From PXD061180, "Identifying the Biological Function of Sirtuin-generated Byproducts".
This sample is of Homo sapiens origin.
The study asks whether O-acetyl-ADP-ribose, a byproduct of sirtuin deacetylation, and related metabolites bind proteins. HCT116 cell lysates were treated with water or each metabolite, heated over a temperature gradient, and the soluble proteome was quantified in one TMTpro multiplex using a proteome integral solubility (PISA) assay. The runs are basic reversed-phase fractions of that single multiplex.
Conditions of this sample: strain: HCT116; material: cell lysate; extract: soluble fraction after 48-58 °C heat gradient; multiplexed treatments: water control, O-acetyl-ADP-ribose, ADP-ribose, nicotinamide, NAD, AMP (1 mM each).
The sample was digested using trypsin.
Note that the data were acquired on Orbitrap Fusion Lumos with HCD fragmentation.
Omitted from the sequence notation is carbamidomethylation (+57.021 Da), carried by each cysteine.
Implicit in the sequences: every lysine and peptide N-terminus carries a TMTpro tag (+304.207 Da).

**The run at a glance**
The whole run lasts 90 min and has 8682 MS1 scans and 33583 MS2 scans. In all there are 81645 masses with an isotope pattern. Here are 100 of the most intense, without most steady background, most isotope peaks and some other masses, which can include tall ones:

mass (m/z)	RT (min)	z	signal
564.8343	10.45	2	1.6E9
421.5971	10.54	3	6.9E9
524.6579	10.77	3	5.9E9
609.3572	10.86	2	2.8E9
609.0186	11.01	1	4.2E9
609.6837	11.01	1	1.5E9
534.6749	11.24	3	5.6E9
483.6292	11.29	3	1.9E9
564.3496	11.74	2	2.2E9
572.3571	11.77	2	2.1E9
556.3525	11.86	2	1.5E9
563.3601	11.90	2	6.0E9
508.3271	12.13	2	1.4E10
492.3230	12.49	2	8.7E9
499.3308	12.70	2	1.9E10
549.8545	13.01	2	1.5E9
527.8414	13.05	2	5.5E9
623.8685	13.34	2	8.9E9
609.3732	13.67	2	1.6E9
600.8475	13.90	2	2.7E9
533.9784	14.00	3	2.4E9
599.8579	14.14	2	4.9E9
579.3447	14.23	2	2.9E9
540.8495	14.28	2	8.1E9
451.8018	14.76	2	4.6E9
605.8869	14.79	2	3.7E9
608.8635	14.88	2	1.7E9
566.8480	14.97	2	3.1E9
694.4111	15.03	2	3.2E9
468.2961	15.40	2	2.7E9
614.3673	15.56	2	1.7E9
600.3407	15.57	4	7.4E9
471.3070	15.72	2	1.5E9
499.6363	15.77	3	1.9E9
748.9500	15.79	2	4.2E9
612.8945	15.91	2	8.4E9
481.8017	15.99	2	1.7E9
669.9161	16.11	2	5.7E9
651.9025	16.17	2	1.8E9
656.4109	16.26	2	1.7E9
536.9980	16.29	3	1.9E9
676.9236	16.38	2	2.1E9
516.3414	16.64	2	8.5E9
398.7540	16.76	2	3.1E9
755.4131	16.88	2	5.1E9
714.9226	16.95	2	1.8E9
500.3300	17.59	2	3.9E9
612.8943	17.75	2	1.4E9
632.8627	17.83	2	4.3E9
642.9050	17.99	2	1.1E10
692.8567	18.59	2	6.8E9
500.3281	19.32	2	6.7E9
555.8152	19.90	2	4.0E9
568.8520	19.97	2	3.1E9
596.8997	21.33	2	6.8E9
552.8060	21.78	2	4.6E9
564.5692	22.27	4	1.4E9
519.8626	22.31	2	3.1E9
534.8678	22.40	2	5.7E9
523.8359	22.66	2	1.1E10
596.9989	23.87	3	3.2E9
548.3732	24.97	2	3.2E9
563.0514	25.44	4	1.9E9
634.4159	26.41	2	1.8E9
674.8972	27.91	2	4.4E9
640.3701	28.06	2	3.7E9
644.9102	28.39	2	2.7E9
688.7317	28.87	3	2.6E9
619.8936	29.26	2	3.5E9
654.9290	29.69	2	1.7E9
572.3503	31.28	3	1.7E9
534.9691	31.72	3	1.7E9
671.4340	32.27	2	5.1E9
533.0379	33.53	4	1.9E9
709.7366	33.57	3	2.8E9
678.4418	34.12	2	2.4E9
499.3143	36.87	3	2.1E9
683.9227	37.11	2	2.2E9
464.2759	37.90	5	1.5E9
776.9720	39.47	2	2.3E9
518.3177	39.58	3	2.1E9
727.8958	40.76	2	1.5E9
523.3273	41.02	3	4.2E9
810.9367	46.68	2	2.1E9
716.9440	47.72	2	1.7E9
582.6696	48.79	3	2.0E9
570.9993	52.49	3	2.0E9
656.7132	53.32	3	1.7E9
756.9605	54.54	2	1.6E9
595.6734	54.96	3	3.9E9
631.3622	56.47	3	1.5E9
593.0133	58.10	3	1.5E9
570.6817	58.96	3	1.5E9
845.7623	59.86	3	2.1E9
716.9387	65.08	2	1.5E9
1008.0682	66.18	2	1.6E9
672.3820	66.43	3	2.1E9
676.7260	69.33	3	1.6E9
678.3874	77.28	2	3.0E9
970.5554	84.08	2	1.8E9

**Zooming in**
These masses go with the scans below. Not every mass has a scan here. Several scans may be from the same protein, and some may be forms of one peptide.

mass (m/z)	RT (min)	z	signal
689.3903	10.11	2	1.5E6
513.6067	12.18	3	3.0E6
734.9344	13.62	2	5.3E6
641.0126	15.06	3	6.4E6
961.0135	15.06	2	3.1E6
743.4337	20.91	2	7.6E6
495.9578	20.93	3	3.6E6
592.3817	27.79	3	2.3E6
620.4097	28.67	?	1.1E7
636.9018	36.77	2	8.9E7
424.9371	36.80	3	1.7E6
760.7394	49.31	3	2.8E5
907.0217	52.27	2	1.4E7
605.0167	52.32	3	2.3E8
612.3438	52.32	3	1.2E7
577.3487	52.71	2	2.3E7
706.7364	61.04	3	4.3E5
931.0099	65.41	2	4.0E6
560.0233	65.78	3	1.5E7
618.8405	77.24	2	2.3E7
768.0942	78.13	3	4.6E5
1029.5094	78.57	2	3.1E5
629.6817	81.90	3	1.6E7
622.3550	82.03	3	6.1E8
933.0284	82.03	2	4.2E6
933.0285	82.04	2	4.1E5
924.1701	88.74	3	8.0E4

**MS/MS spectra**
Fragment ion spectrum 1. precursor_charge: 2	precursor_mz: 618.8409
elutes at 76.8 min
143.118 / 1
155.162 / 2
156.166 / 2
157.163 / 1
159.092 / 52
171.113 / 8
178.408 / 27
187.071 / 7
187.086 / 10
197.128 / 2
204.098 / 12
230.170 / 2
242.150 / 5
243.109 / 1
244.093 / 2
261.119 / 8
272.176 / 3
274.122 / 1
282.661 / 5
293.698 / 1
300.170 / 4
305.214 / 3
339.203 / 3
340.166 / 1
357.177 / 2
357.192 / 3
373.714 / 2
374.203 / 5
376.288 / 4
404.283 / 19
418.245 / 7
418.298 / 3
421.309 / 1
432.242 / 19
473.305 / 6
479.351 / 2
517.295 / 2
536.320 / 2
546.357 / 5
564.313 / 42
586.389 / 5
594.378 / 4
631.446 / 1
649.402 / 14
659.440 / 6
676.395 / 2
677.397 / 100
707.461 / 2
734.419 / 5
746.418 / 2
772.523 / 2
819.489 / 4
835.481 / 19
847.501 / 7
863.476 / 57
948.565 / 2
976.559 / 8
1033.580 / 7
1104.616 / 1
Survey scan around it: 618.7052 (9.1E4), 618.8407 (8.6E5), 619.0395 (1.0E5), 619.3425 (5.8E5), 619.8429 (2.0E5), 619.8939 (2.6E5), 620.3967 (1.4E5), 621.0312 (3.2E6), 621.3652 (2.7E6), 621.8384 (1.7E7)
Ion assignments: internal-LG-CO = 143.118, imm. W = 159.092, internal-LG = 171.113, y2-NH3 = 187.071, y2 = 204.098, internal-LGA = 242.150, y3-H2O = 243.109, y3-NH3 = 244.093, y3 = 261.119, internal-LW-CO = 272.176, internal-CL = 274.122, internal-LW = 300.170, intact tag = 305.214, y4-NH3 = 357.177, internal-WLG = 357.192, y4 = 374.203, a1 = 376.288, b1 = 404.283, a2 = 536.320, b2 = 564.313, a3 = 649.402, b3 = 677.397, a4 = 835.481, b4 = 863.476, a5 = 948.565, b5 = 976.559, b6 = 1033.580, b7 = 1104.616
Proposed peptide: VCLWLGAN
Certainty: near certain
Could also be: none

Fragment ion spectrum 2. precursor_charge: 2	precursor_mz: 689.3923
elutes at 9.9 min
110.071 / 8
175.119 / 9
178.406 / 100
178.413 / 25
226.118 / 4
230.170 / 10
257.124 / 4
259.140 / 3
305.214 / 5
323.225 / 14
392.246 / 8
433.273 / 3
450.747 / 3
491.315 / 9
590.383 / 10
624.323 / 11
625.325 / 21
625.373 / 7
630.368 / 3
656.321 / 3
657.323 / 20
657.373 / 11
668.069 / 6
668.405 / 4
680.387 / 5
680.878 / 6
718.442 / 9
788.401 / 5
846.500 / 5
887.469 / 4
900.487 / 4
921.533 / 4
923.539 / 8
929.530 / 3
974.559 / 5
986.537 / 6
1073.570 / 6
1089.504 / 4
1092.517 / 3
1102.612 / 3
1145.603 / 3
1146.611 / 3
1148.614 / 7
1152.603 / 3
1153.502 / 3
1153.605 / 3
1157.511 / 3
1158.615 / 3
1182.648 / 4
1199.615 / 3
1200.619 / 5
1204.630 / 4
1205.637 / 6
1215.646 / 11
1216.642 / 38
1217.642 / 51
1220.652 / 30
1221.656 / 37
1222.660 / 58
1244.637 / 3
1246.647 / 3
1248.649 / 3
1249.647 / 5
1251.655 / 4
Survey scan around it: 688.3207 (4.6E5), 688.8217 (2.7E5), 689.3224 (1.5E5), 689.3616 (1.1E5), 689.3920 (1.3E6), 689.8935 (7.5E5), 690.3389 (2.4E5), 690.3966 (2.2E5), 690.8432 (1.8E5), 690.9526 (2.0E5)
Ion assignments: y1 = 175.119, y2-NH3 = 259.140, intact tag = 305.214, b1 = 392.246, b2 = 491.315, b3 = 590.383, parent-H2O++ = 680.387, parent-NH3++ = 680.878, b4 = 718.442, y6 = 788.401, b5 = 846.500, y7 = 887.469, b6 = 974.559, y8 = 986.537, b7 = 1102.612
Proposed peptide: SVVQQQQTR
Certainty: very likely
Could also be: none

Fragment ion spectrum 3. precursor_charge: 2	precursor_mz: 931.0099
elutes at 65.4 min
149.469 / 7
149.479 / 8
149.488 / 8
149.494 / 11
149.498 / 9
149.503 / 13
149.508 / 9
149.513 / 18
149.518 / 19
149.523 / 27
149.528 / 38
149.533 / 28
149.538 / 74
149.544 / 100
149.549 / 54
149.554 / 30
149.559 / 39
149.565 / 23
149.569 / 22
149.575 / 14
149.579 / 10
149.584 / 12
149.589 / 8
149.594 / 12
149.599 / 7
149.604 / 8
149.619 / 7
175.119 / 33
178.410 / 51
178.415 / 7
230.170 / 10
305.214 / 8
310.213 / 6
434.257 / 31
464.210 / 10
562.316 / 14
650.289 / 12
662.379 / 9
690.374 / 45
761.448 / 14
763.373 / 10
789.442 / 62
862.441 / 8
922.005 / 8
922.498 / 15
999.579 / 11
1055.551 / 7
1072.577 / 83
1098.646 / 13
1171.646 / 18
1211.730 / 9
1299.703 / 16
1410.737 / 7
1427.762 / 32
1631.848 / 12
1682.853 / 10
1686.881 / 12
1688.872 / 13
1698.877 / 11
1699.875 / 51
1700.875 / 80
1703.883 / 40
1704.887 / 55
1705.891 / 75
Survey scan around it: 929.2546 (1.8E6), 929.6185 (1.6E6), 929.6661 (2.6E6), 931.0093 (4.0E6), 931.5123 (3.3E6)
Ion assignments: y1 = 175.119, intact tag = 305.214, internal-VPL = 310.213, b1 = 434.257, y4 = 464.210, b2 = 562.316, y5 = 650.289, a3 = 662.379, b3 = 690.374, a4 = 761.448, y6 = 763.373, b4 = 789.442, y7 = 862.441, parent-H2O++ = 922.005, parent-NH3++ = 922.498, b6 = 999.579, y9-NH3 = 1055.551, y9 = 1072.577, b7 = 1098.646, y10 = 1171.646, b8 = 1211.730, y11 = 1299.703, y12-NH3 = 1410.737, y12 = 1427.762
Proposed peptide: EQQVPLVLWSSDR
Certainty: near certain
Could also be: none

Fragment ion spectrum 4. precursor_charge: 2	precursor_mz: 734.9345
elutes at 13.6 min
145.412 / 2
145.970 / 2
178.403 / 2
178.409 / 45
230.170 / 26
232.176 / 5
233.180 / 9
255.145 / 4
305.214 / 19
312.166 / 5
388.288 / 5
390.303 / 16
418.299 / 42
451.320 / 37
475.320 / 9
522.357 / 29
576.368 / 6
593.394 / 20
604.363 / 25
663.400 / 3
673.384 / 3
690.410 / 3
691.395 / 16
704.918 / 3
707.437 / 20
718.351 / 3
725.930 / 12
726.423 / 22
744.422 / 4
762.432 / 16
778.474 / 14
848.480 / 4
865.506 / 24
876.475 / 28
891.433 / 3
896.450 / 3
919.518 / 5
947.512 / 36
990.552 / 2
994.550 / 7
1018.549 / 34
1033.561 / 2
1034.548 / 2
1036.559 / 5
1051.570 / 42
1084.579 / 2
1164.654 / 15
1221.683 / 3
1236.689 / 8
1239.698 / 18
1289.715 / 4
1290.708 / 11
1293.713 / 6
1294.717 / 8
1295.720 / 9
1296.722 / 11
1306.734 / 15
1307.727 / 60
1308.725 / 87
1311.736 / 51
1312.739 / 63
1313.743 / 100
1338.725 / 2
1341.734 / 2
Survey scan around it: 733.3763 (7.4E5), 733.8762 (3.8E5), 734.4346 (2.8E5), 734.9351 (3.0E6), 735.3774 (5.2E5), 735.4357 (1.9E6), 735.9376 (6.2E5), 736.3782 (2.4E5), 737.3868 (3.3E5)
Ion assignments: intact tag = 305.214, a1 = 390.303, b1 = 418.299, y1 = 451.320, b2 = 475.320, y2 = 522.357, a3 = 576.368, y3 = 593.394, b3 = 604.363, a4 = 663.400, b4-H2O = 673.384, y4-NH3 = 690.410, b4 = 691.395, y4 = 707.437, parent-H2O++ = 725.930, parent-NH3++ = 726.423, b5-H2O = 744.422, b5 = 762.432, y5 = 778.474, y6-NH3 = 848.480, y6 = 865.506, b6 = 876.475, a7 = 919.518, b7 = 947.512, a8 = 990.552, y7 = 994.550, b8 = 1018.549, y8-H2O = 1033.561, y8-NH3 = 1034.548, y8 = 1051.570
Proposed peptide: LGESANAAK
Certainty: near certain
Could also be: none

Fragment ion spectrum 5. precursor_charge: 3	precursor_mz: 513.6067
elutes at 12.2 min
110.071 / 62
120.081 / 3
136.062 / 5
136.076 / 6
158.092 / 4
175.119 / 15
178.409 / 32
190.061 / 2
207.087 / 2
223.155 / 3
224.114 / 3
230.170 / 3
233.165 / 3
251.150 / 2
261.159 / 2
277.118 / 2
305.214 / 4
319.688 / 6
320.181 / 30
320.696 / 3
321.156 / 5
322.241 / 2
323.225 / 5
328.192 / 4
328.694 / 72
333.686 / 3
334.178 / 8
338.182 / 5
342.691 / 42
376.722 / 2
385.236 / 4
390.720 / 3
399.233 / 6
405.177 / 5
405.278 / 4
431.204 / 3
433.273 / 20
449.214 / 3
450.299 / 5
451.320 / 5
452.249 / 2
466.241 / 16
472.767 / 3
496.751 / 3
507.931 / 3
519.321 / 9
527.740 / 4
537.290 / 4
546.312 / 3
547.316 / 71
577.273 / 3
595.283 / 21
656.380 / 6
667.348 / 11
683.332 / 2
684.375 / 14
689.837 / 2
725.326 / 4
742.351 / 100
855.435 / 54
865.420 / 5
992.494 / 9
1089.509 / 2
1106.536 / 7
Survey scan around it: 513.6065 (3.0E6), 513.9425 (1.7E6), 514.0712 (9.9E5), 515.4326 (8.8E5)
Ion assignments: imm. H = 110.071, imm. F = 120.081, imm. Y = 136.076, y1-NH3 = 158.092, y1 = 175.119, internal-HL-CO = 223.155, internal-LF-CO = 233.165, internal-HL = 251.150, internal-LF = 261.159, internal-FE = 277.118, intact tag = 305.214, y2-NH3 = 321.156, b3-H2O++ = 333.686, b3-NH3++ = 334.178, y2 = 338.182, b3++ = 342.691, b4-NH3++ = 390.720, b4++ = 399.233, internal-FEQ = 405.177, a1 = 405.278, b1 = 433.273, y3-NH3 = 449.214, y3 = 466.241, b5++ = 472.767, y7++ = 496.751, parent-NH3+++ = 507.931, a2 = 519.321, b6++ = 537.290, b2 = 547.316, y4-H2O = 577.273, y4 = 595.283, a3 = 656.380, b3-NH3 = 667.348, b3 = 684.375, y5-NH3 = 725.326, y5 = 742.351, y6 = 855.435, y7 = 992.494, y8-NH3 = 1089.509, y8 = 1106.536
Proposed peptide: QNHLFEQYR
Certainty: near certain
Could also be: none

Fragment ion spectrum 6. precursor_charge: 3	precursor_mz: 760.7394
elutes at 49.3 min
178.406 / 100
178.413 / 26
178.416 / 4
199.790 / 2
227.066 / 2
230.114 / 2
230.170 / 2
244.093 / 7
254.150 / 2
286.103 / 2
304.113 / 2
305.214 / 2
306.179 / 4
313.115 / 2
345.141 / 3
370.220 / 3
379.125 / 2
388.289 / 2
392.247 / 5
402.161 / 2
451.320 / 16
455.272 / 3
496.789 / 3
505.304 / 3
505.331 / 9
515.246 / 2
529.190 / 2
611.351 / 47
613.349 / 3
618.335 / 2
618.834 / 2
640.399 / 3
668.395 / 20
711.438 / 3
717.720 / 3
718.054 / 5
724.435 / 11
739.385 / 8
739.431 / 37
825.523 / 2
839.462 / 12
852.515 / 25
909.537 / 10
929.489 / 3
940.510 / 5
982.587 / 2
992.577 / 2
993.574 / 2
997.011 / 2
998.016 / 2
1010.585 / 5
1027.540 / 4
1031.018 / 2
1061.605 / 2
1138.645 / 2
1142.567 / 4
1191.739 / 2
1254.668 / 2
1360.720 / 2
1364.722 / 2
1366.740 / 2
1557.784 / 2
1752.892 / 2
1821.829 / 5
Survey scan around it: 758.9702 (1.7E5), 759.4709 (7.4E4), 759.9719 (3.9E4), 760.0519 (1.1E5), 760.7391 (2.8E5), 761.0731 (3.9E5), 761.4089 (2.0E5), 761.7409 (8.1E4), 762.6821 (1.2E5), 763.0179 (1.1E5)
Ion assignments: internal-TQ = 230.114, internal-QD = 244.093, internal-DST-H2O = 286.103, internal-DST = 304.113, intact tag = 305.214, y2++ = 306.179, internal-TQD = 345.141, b1 = 392.247, internal-GTQD = 402.161, y1 = 451.320, b2 = 505.331, y2 = 611.351, a3 = 640.399, b3 = 668.395, a4 = 711.438, y3 = 724.435, b4 = 739.431, y4 = 839.462, b5 = 852.515, b6 = 909.537, y5 = 940.510, a7 = 982.587, b7-H2O = 992.577, b7-H2O iso1 = 993.574, b7 = 1010.585, y6 = 1027.540, b8 = 1138.645, y7 = 1142.567
Proposed peptide: SLYALGTQDSTDICK
Certainty: near certain
Could also be: none

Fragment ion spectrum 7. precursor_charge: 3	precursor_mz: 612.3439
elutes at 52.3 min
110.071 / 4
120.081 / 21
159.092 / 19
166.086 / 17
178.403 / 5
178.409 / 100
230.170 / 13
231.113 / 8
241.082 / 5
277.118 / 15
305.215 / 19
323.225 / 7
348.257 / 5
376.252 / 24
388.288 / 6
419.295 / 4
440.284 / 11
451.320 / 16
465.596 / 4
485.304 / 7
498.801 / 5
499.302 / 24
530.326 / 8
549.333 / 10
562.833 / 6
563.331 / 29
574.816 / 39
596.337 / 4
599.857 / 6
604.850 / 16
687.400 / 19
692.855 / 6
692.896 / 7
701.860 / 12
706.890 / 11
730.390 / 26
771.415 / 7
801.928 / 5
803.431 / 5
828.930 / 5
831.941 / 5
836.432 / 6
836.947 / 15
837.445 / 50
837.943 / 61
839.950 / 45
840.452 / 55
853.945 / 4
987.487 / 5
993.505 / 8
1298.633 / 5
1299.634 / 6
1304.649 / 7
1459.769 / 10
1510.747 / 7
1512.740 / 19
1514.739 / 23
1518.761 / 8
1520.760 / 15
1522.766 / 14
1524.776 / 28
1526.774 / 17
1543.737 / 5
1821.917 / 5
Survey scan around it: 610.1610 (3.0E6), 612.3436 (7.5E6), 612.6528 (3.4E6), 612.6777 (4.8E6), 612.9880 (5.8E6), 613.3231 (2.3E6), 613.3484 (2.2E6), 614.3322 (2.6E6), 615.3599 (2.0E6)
Ion assignments: none
Proposed peptide: none found

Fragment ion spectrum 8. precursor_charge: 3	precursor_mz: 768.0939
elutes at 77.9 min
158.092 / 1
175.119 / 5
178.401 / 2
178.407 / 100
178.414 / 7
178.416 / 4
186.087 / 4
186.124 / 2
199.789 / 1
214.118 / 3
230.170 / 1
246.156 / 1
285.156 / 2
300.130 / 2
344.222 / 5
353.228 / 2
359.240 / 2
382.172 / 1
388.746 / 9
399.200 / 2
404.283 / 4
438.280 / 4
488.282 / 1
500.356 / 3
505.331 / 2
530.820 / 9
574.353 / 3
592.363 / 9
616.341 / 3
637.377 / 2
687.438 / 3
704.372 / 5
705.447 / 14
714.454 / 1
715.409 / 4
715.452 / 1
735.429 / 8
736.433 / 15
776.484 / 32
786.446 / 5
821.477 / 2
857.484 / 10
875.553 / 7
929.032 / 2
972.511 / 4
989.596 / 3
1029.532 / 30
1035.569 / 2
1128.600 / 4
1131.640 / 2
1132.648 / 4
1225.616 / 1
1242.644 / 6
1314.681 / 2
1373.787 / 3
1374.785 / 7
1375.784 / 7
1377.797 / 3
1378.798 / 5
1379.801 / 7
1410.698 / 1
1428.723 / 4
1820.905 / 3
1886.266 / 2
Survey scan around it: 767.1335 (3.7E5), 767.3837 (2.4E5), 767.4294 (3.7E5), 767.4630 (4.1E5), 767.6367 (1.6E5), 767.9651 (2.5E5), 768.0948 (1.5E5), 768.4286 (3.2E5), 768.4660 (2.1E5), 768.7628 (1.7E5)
Ion assignments: y1-NH3 = 158.092, y1 = 175.119, y2 = 246.156, internal-AVN = 285.156, internal-NAN = 300.130, y3 = 359.240, internal-VNAN = 399.200, y4 = 488.282, b2 = 505.331, b3-H2O = 574.353, b3 = 592.363, y5 = 616.341, b4-H2O = 687.438, b4 = 705.447, y6 = 715.409, b5 = 776.484, y7 = 786.446, y8 = 857.484, b6 = 875.553, y9 = 972.511, b7 = 989.596, y10 = 1029.532, y11 = 1128.600, y12-NH3 = 1225.616, y12 = 1242.644, y14-NH3 = 1410.698
Proposed peptide: SLSLAVNANVGDAAVQELAR
Certainty: near certain
Could also be: none

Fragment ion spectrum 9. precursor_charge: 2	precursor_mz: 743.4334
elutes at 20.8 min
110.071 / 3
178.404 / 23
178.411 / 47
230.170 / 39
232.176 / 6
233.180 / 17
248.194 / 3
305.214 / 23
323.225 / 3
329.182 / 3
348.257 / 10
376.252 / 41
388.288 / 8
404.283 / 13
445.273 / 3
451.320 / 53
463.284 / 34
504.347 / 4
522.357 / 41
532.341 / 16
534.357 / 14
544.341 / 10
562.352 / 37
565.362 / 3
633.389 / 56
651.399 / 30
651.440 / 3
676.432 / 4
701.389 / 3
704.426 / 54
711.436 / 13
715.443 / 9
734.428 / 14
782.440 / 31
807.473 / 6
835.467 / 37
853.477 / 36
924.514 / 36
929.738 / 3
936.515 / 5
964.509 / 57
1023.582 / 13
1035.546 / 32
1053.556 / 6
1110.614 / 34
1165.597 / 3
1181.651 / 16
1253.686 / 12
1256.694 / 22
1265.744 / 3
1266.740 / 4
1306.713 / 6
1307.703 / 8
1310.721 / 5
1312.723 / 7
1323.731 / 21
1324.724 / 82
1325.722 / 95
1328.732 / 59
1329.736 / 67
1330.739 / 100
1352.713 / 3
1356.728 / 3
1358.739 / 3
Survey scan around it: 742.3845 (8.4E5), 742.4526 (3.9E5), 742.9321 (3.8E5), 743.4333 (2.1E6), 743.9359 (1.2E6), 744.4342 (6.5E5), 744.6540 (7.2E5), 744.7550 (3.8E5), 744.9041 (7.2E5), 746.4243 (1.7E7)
Ion assignments: intact tag = 305.214, internal-SVAA = 329.182, a1 = 348.257, b1 = 376.252, b2-H2O = 445.273, y1 = 451.320, b2 = 463.284, y2-H2O = 504.347, y2 = 522.357, a3 = 534.357, b3-H2O = 544.341, b3 = 562.352, b4 = 633.389, y3 = 651.399, a5 = 676.432, b5 = 704.426, parent-H2O++ = 734.428, y4 = 782.440, a6 = 807.473, b6 = 835.467, y5 = 853.477, y6 = 924.514, a7 = 936.515, b7 = 964.509, y7 = 1023.582, b8 = 1035.546, y8 = 1110.614
Proposed peptide: ASVAAMEAK
Certainty: near certain
Could also be: none

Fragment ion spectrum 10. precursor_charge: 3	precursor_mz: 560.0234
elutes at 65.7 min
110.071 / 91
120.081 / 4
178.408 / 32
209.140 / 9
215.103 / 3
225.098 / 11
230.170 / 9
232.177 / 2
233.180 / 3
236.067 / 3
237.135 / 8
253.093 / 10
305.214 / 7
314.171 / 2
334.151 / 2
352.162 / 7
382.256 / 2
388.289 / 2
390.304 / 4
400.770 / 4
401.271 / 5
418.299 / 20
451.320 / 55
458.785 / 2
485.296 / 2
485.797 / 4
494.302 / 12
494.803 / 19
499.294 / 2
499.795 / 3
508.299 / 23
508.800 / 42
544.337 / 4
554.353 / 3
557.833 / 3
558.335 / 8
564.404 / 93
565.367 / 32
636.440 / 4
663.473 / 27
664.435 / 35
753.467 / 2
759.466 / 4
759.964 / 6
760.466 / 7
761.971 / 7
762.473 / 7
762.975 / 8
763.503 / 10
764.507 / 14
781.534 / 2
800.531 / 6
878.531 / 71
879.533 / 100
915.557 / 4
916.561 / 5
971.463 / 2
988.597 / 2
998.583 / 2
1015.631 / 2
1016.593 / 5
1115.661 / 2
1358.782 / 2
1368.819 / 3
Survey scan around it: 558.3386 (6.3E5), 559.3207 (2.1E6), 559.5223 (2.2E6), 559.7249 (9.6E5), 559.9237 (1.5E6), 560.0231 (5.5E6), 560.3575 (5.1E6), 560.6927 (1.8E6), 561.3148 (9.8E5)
Ion assignments: imm. H = 110.071, imm. F = 120.081, internal-HV-CO = 209.140, internal-VD = 215.103, internal-DH-CO = 225.098, internal-HV = 237.135, internal-DH = 253.093, intact tag = 305.214, internal-VVD = 314.171, internal-VDH = 352.162, a1 = 390.304, y4++ = 400.770, b1 = 418.299, y1 = 451.320, b6-H2O++ = 499.294, b6++ = 508.299, parent-NH3+++ = 554.353, b7++ = 557.833, y2 = 564.404, b2 = 565.367, a3 = 636.440, y3 = 663.473, b3 = 664.435, b4 = 763.503, y4 = 800.531, b5 = 878.531, y5 = 915.557
Proposed peptide: LFVVDHVIK
Certainty: near certain
Could also be: none

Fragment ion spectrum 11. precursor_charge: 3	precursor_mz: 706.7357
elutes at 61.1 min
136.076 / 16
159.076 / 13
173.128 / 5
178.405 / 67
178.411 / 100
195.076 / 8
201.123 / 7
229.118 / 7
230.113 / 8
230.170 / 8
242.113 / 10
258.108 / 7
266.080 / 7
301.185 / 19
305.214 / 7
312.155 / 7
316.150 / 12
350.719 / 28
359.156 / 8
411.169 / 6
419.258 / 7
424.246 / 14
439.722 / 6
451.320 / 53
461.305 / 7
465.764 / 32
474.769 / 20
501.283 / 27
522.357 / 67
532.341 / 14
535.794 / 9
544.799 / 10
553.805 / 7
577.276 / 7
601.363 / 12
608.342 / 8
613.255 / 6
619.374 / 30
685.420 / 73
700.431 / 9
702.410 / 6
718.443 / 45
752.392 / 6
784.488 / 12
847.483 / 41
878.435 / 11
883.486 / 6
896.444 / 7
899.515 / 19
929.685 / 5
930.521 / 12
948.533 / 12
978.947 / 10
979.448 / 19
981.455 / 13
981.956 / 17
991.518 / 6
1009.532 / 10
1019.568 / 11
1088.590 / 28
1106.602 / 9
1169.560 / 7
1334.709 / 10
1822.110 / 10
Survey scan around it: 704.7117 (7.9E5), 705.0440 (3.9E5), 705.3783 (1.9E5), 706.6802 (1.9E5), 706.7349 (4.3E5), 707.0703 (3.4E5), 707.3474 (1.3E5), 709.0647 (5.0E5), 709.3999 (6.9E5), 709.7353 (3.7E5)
Ion assignments: imm. Y = 136.076, internal-AS = 159.076, internal-IS-CO = 173.128, internal-IS = 201.123, internal-VE = 229.118, intact tag = 305.214, internal-SVE = 316.150, b1 = 419.258, y1 = 451.320, y2 = 522.357, b2 = 532.341, b3-H2O = 601.363, b3 = 619.374, y3 = 685.420, b4-H2O = 700.431, b4 = 718.443, y4 = 784.488, b5 = 847.483, y5 = 899.515, b6-H2O = 930.521, b6 = 948.533, b7 = 1019.568, b8-H2O = 1088.590, b8 = 1106.602, b10 = 1334.709
Proposed peptide: NISVETASLDVYAK
Certainty: near certain
Could also be: none

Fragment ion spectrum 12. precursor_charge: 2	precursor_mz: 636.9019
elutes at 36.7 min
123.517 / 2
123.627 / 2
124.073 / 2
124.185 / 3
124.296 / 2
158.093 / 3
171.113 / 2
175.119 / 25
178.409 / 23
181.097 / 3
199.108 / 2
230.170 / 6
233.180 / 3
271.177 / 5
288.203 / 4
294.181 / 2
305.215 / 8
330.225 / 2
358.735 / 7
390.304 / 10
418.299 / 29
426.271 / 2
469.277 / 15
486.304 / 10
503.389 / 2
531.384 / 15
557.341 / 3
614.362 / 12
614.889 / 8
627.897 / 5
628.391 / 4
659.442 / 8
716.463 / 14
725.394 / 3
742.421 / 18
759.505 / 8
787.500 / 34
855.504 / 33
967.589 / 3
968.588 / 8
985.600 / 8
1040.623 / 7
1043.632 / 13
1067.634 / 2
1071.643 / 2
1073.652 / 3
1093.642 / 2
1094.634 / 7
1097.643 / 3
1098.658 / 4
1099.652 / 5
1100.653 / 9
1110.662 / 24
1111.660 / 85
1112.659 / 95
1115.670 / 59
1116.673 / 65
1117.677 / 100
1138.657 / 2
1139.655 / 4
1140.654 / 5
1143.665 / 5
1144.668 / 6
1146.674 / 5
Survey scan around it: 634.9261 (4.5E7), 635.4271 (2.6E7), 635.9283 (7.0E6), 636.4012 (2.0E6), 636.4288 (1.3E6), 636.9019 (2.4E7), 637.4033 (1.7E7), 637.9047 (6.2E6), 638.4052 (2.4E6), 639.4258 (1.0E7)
Ion assignments: y1-NH3 = 158.093, y1 = 175.119, y2-NH3 = 271.177, y2 = 288.203, intact tag = 305.215, a1 = 390.304, b1 = 418.299, y4-NH3 = 469.277, y4 = 486.304, a2 = 503.389, b2 = 531.384, y5 = 557.341, y6 = 614.362, parent-H2O++ = 627.897, parent-NH3++ = 628.391, b3 = 659.442, b4 = 716.463, y7-NH3 = 725.394, y7 = 742.421, a5 = 759.505, b5 = 787.500, y8 = 855.504, b7-H2O = 967.589, b7 = 985.600
Proposed peptide: LIQGAPTIR
Certainty: near certain
Could also be: none

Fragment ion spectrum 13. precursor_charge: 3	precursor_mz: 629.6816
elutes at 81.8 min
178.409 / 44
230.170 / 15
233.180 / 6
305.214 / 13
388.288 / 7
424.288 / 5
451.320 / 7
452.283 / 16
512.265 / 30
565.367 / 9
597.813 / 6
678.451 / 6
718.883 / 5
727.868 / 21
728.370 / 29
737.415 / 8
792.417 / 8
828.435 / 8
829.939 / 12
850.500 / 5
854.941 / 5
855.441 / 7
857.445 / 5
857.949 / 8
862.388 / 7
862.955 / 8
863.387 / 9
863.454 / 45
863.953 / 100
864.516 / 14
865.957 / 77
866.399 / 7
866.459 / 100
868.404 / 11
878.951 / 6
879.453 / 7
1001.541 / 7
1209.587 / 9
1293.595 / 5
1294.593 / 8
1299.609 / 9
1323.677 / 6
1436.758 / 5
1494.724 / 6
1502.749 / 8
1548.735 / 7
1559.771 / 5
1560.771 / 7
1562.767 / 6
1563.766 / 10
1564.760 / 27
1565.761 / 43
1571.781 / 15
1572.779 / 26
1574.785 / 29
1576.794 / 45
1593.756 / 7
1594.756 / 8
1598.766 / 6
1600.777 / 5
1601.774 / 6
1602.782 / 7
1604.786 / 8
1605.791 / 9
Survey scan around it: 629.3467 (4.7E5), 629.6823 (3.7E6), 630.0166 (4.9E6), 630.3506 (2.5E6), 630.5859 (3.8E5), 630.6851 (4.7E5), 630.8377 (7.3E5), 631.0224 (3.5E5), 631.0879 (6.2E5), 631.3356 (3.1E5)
Ion assignments: intact tag = 305.214, a1 = 424.288, y1 = 451.320, b1 = 452.283, b2 = 565.367, b3 = 678.451, y5 = 1001.541, y7 = 1209.587
Proposed peptide: FLLADNLYCK plus a sodium ion in place of a proton (+21.982 Da), site not determined
Certainty: long shot
Could also be: none

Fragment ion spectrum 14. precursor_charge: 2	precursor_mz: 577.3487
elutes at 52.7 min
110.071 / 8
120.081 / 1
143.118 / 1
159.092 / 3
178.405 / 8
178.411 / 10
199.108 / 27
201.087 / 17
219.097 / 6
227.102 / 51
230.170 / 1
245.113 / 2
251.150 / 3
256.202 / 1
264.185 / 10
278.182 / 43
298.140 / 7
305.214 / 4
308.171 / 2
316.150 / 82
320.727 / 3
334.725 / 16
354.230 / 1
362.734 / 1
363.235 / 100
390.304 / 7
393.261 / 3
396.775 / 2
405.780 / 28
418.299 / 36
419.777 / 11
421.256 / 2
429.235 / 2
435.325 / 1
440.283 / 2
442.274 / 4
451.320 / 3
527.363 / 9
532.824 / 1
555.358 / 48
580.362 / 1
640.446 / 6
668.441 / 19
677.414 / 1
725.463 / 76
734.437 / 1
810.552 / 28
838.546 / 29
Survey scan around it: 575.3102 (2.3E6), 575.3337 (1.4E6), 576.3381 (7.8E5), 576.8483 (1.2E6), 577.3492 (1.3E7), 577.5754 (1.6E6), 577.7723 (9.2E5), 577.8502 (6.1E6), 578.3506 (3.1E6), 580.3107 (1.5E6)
Ion assignments: imm. H = 110.071, internal-PE-CO = 199.108, y2-H2O = 201.087, y2 = 219.097, internal-PE = 227.102, internal-HL = 251.150, y3-H2O = 298.140, intact tag = 305.214, internal-HLG = 308.171, y3 = 316.150, b4-H2O++ = 354.230, b4++ = 363.235, a1 = 390.304, b1 = 418.299, b5++ = 419.777, internal-HLGI = 421.256, y4 = 429.235, a2 = 527.363, b7++ = 532.824, b2 = 555.358, a3 = 640.446, b3 = 668.441, b4 = 725.463, a5 = 810.552, b5 = 838.546
Proposed peptide: LHLGIPEA
Certainty: near certain
Could also be: none

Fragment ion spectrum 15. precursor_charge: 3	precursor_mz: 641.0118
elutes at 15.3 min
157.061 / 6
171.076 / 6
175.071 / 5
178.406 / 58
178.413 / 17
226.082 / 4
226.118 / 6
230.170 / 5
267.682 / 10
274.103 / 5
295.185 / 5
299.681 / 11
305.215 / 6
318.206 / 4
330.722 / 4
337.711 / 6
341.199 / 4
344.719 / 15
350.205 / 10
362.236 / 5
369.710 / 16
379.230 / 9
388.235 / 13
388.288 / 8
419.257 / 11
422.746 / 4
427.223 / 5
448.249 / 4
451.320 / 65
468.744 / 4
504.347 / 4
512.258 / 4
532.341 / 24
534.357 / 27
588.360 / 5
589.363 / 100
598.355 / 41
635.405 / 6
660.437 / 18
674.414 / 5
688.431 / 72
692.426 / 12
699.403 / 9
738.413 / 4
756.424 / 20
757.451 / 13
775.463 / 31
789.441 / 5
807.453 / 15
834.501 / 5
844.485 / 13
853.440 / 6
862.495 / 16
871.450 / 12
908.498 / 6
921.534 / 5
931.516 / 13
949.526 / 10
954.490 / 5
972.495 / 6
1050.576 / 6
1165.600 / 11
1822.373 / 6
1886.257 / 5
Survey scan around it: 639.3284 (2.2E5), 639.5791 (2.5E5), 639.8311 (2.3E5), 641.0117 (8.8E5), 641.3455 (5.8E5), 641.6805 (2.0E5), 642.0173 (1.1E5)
Ion assignments: internal-SS-H2O = 157.061, internal-SS = 175.071, y2-CH4SO++ = 267.682, internal-TDG = 274.103, y2++ = 299.681, intact tag = 305.215, y3-CH4SO++ = 318.206, y3-H2O++ = 341.199, y3++ = 350.205, b1 = 362.236, y4-H2O++ = 369.710, b2 = 419.257, y5-H2O++ = 427.223, y1 = 451.320, a3 = 504.347, b3 = 532.341, y2-CH4SO = 534.357, b4 = 589.363, y2 = 598.355, y3-CH4SO = 635.405, a5 = 660.437, b5 = 688.431, y4-CH4SO = 692.426, y3 = 699.403, y4-H2O = 738.413, y4 = 756.424, b6-H2O = 757.451, b6 = 775.463, y5-CH4SO = 807.453, a7 = 834.501, b7-H2O = 844.485, y5-H2O = 853.440, b7 = 862.495, y5 = 871.450, y6-CH4SO = 908.498, a8 = 921.534, b8-H2O = 931.516, b8 = 949.526, y6-H2O = 954.490, y6 = 972.495, b9 = 1050.576, b10 = 1165.600
Proposed peptide: GGLGVSSSTDGTM(+15.99)K
Certainty: near certain
Could also be: none

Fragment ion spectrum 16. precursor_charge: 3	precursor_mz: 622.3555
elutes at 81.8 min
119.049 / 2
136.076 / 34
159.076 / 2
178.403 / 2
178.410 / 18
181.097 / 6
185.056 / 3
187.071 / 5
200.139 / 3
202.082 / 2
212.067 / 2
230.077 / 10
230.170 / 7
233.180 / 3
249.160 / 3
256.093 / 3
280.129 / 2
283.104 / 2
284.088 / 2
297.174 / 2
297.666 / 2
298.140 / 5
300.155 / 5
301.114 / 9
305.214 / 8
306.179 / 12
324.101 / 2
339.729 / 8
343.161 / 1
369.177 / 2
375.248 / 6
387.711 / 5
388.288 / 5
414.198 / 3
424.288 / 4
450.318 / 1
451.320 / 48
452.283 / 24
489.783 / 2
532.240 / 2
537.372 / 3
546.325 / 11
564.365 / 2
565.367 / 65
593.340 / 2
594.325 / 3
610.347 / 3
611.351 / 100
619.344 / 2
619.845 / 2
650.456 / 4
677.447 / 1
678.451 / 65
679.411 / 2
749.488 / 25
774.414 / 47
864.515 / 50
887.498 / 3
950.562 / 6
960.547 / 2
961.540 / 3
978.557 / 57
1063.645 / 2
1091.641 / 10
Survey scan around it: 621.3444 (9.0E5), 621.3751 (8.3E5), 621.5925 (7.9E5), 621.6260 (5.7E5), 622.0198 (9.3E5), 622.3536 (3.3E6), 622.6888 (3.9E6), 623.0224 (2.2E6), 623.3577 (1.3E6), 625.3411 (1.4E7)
Ion assignments: imm. Y = 136.076, internal-AD-CO = 159.076, internal-AD = 187.071, internal-DN-CO = 202.082, internal-DN = 230.077, y2-NH3++ = 297.666, internal-LAD = 300.155, internal-ADN = 301.114, intact tag = 305.214, y2++ = 306.179, internal-YC = 324.101, internal-DNL = 343.161, y3++ = 387.711, internal-LADN = 414.198, a1 = 424.288, y1 = 451.320, b1 = 452.283, a2 = 537.372, b2 = 565.367, y2-H2O = 593.340, y2-NH3 = 594.325, y2 = 611.351, a3 = 650.456, b3 = 678.451, b4 = 749.488, y3 = 774.414, b5 = 864.515, y4 = 887.498, a6 = 950.562, b6-H2O = 960.547, b6-NH3 = 961.540, b6 = 978.557, a7 = 1063.645, b7 = 1091.641
Proposed peptide: FLLADNLYCK
Certainty: near certain
Could also be: none

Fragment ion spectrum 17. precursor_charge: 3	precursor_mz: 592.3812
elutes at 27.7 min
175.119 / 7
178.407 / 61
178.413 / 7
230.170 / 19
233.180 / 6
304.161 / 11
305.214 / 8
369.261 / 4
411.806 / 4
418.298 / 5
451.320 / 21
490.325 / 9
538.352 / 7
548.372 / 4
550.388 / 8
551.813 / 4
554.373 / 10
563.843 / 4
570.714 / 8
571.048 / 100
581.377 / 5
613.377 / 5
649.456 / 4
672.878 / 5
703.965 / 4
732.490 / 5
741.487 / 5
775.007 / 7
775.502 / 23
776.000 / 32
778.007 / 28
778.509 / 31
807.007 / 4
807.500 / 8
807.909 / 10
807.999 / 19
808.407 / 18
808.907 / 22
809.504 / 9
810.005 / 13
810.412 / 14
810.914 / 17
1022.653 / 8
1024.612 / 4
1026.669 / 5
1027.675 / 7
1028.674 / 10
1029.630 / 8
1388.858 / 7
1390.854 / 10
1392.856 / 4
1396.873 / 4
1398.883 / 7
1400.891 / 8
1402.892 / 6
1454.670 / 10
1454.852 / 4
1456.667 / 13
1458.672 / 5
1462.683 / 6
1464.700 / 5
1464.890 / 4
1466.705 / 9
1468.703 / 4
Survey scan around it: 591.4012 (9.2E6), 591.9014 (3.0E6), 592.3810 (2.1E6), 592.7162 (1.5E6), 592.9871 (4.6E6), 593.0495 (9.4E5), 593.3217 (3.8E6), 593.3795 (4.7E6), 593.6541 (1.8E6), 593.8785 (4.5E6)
Ion assignments: intact tag = 305.214, b1++ = 369.261, y1 = 451.320, b3++ = 490.325, y2 = 550.388, b4++ = 563.843, parent-CH4SO+++ = 571.048, b5++ = 613.377, y3 = 649.456, y4-CH4SO = 732.490
Proposed peptide: KLEM(+15.99)VVK
Certainty: very likely
Could also be: none

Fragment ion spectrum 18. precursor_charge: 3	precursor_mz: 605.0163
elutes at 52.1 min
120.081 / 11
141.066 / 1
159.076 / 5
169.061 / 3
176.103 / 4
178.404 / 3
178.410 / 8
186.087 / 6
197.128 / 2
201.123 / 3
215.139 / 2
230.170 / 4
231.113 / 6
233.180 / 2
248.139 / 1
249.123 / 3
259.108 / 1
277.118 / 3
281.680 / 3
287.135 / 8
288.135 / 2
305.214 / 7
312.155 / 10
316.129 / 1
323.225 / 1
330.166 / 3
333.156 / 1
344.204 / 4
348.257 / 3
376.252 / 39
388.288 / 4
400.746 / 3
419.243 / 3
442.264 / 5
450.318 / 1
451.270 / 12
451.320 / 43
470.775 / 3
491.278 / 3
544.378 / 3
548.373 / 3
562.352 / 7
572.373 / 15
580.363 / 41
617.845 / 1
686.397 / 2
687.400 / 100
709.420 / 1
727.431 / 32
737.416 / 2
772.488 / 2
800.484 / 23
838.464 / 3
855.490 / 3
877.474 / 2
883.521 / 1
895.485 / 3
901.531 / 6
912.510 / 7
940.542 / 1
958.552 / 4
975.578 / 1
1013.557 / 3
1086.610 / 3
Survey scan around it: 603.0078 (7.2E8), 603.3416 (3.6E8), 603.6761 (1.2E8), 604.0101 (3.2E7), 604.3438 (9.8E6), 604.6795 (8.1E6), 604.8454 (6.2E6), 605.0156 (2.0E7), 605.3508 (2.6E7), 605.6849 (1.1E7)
Ion assignments: imm. F = 120.081, internal-TG-H2O = 141.066, internal-TG = 159.076, internal-GQ = 186.087, internal-PV = 197.128, internal-IT = 215.139, internal-FE-CO = 249.123, internal-FE-H2O = 259.108, internal-FE = 277.118, y2-H2O++ = 281.680, internal-TGQ = 287.135, intact tag = 305.214, internal-PVD = 312.155, internal-DIT = 330.166, internal-GQF = 333.156, a1 = 348.257, b1 = 376.252, y4-H2O++ = 419.243, y1 = 451.320, a3 = 544.378, y2-H2O = 562.352, b3 = 572.373, y2 = 580.363, b4 = 687.400, y3-H2O = 709.420, y3 = 727.431, a5 = 772.488, b5 = 800.484, y4-NH3 = 838.464, y4 = 855.490, b6-H2O = 883.521, y5-NH3 = 895.485, b6 = 901.531, y5 = 912.510, b7-H2O = 940.542, b7 = 958.552, y6 = 1013.557, b8 = 1086.610
Proposed peptide: APVDITGQFEK
Certainty: near certain
Could also be: none

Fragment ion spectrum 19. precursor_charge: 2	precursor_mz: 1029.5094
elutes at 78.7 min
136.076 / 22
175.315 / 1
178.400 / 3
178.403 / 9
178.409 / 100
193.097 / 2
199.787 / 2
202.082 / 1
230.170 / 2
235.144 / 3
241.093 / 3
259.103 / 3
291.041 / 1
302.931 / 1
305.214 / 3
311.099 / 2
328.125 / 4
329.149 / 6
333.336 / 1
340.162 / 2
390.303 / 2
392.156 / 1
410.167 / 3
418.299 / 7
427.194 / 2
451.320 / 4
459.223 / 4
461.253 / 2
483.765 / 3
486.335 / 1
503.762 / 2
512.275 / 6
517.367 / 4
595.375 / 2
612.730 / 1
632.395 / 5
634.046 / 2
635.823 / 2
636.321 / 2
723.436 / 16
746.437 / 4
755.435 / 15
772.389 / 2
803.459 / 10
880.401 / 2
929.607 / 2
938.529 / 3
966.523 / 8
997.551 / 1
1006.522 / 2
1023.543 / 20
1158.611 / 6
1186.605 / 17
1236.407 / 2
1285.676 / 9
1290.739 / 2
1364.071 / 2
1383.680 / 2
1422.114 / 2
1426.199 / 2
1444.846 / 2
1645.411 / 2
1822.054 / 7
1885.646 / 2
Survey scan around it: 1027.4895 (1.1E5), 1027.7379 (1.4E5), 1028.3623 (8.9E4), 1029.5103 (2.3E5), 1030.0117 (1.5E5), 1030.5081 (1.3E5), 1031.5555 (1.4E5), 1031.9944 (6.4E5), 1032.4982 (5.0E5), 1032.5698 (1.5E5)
Ion assignments: imm. Y = 136.076, internal-SNG-H2O = 241.093, internal-SNG = 259.103, intact tag = 305.214, y2 = 329.149, a1 = 390.303, internal-NGYG = 392.156, b1 = 418.299, b2 = 517.367, b3 = 632.395, b4 = 746.437, b5 = 803.459, a6 = 938.529, b6 = 966.523, b7-NH3 = 1006.522, b7 = 1023.543, a8 = 1158.611, b8 = 1186.605, b9 = 1285.676
Proposed peptide: IVDNGYGYVSNGSVYF
Certainty: near certain
Could also be: none

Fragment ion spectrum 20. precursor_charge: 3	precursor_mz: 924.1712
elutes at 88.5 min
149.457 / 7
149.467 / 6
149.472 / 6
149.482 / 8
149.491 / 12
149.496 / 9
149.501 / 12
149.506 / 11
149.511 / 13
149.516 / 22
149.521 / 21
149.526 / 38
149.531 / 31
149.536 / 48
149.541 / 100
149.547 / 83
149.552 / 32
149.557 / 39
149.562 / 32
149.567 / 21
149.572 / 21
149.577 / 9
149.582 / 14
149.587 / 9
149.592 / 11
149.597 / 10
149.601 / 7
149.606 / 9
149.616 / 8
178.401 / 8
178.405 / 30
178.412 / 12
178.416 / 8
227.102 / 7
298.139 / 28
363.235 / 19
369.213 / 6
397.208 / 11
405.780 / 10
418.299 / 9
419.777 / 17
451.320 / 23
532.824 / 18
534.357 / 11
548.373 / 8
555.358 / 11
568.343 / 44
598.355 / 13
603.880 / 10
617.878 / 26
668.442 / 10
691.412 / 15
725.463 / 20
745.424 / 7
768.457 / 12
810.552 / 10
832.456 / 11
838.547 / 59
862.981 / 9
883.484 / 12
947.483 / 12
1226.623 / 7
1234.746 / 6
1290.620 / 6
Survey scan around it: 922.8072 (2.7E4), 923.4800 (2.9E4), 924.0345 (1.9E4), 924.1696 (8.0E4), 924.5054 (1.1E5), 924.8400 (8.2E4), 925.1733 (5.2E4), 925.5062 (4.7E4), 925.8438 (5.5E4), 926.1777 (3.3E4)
Relative to scan 14, this peptide measures about 1616.81 Da heavier. The peaks in common include that scan's b1, b2, b3, b4, b4++, b5, b5++ and b7++.
Ion assignments: internal-PEA = 298.139, b4++ = 363.235, internal-GIPE = 397.208, b1 = 418.299, b5++ = 419.777, y1 = 451.320, b7++ = 532.824, y2-CH4SO = 534.357, b2 = 555.358, b8++ = 568.343, y2 = 598.355, b9++ = 617.878, b3 = 668.442, b10++ = 691.412, b4 = 725.463, y3 = 745.424, y4-CH4SO = 768.457, a5 = 810.552, y4 = 832.456, b5 = 838.547, b13++ = 862.981, y5-CH4SO = 883.484, y5 = 947.483, y8-CH4SO = 1226.623, b9 = 1234.746, y8 = 1290.620
Proposed peptide: LHLGIPEAVFVEDVDSFM(+15.99)K
Certainty: near certain
Could also be: none

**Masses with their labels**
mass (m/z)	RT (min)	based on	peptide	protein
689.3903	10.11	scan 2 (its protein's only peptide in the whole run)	SVVQQQQTR	RNF41 (rests on one peptide)
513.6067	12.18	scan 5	QNHLFEQYR	CARS1
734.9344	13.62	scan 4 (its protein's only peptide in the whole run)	LGESANAAK	SFXN1 (rests on one peptide)
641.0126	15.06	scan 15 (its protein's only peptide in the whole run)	GGLGVSSSTDGTM(+15.99)K	PAAF1 (rests on one peptide)
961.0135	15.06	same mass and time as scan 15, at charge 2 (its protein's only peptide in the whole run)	GGLGVSSSTDGTM(+15.99)K	PAAF1 (rests on one peptide)
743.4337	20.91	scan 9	ASVAAMEAK	TP53BP1
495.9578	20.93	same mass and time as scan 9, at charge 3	ASVAAMEAK	TP53BP1
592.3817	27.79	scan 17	KLEM(+15.99)VVK	PIKFYVE
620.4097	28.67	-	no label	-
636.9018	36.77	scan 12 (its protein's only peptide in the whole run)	LIQGAPTIR	IGFBP2 (rests on one peptide)
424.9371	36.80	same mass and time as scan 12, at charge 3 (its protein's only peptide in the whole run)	LIQGAPTIR	IGFBP2 (rests on one peptide)
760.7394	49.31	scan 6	SLYALGTQDSTDICK	SNX6
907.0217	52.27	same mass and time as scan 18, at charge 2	APVDITGQFEK	CARS1
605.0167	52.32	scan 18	APVDITGQFEK	CARS1
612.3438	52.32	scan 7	no label	-
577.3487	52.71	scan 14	LHLGIPEA	VBP1
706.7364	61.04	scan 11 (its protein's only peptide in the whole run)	NISVETASLDVYAK	MED12 (rests on one peptide)
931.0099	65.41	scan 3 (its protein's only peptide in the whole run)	EQQVPLVLWSSDR	ATP6AP1 (rests on one peptide)
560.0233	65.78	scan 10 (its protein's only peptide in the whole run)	LFVVDHVIK	USP48 (rests on one peptide)
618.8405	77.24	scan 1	VCLWLGAN	VBP1
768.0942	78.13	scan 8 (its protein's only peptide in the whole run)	SLSLAVNANVGDAAVQELAR	FBXL15 (rests on one peptide)
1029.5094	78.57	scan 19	IVDNGYGYVSNGSVYF	CARS1
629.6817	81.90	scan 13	FLLADNLYCK with a sodium ion in place of a proton (+21.982 Da) (unlocalised) (only a guess)	VBP1, if the peptide is right
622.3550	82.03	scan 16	FLLADNLYCK	VBP1
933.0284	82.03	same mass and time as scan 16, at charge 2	FLLADNLYCK	VBP1
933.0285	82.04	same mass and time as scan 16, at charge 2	FLLADNLYCK	VBP1
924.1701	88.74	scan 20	LHLGIPEAVFVEDVDSFM(+15.99)K	VBP1

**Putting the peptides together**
- Scans 1, 14, 16 and 20: 4 peptides of Prefoldin subunit 3 (VBP1, P61758). These scans cover residues 21-39, 105-114 and 123-130 of its 197 residues. Scan 13 may belong here too.
- Scans 5, 18 and 19: 3 peptides of Cysteine--tRNA ligase, cytoplasmic (CARS1, P49589). These scans cover residues 108-116, 255-270 and 472-482 of its 748 residues.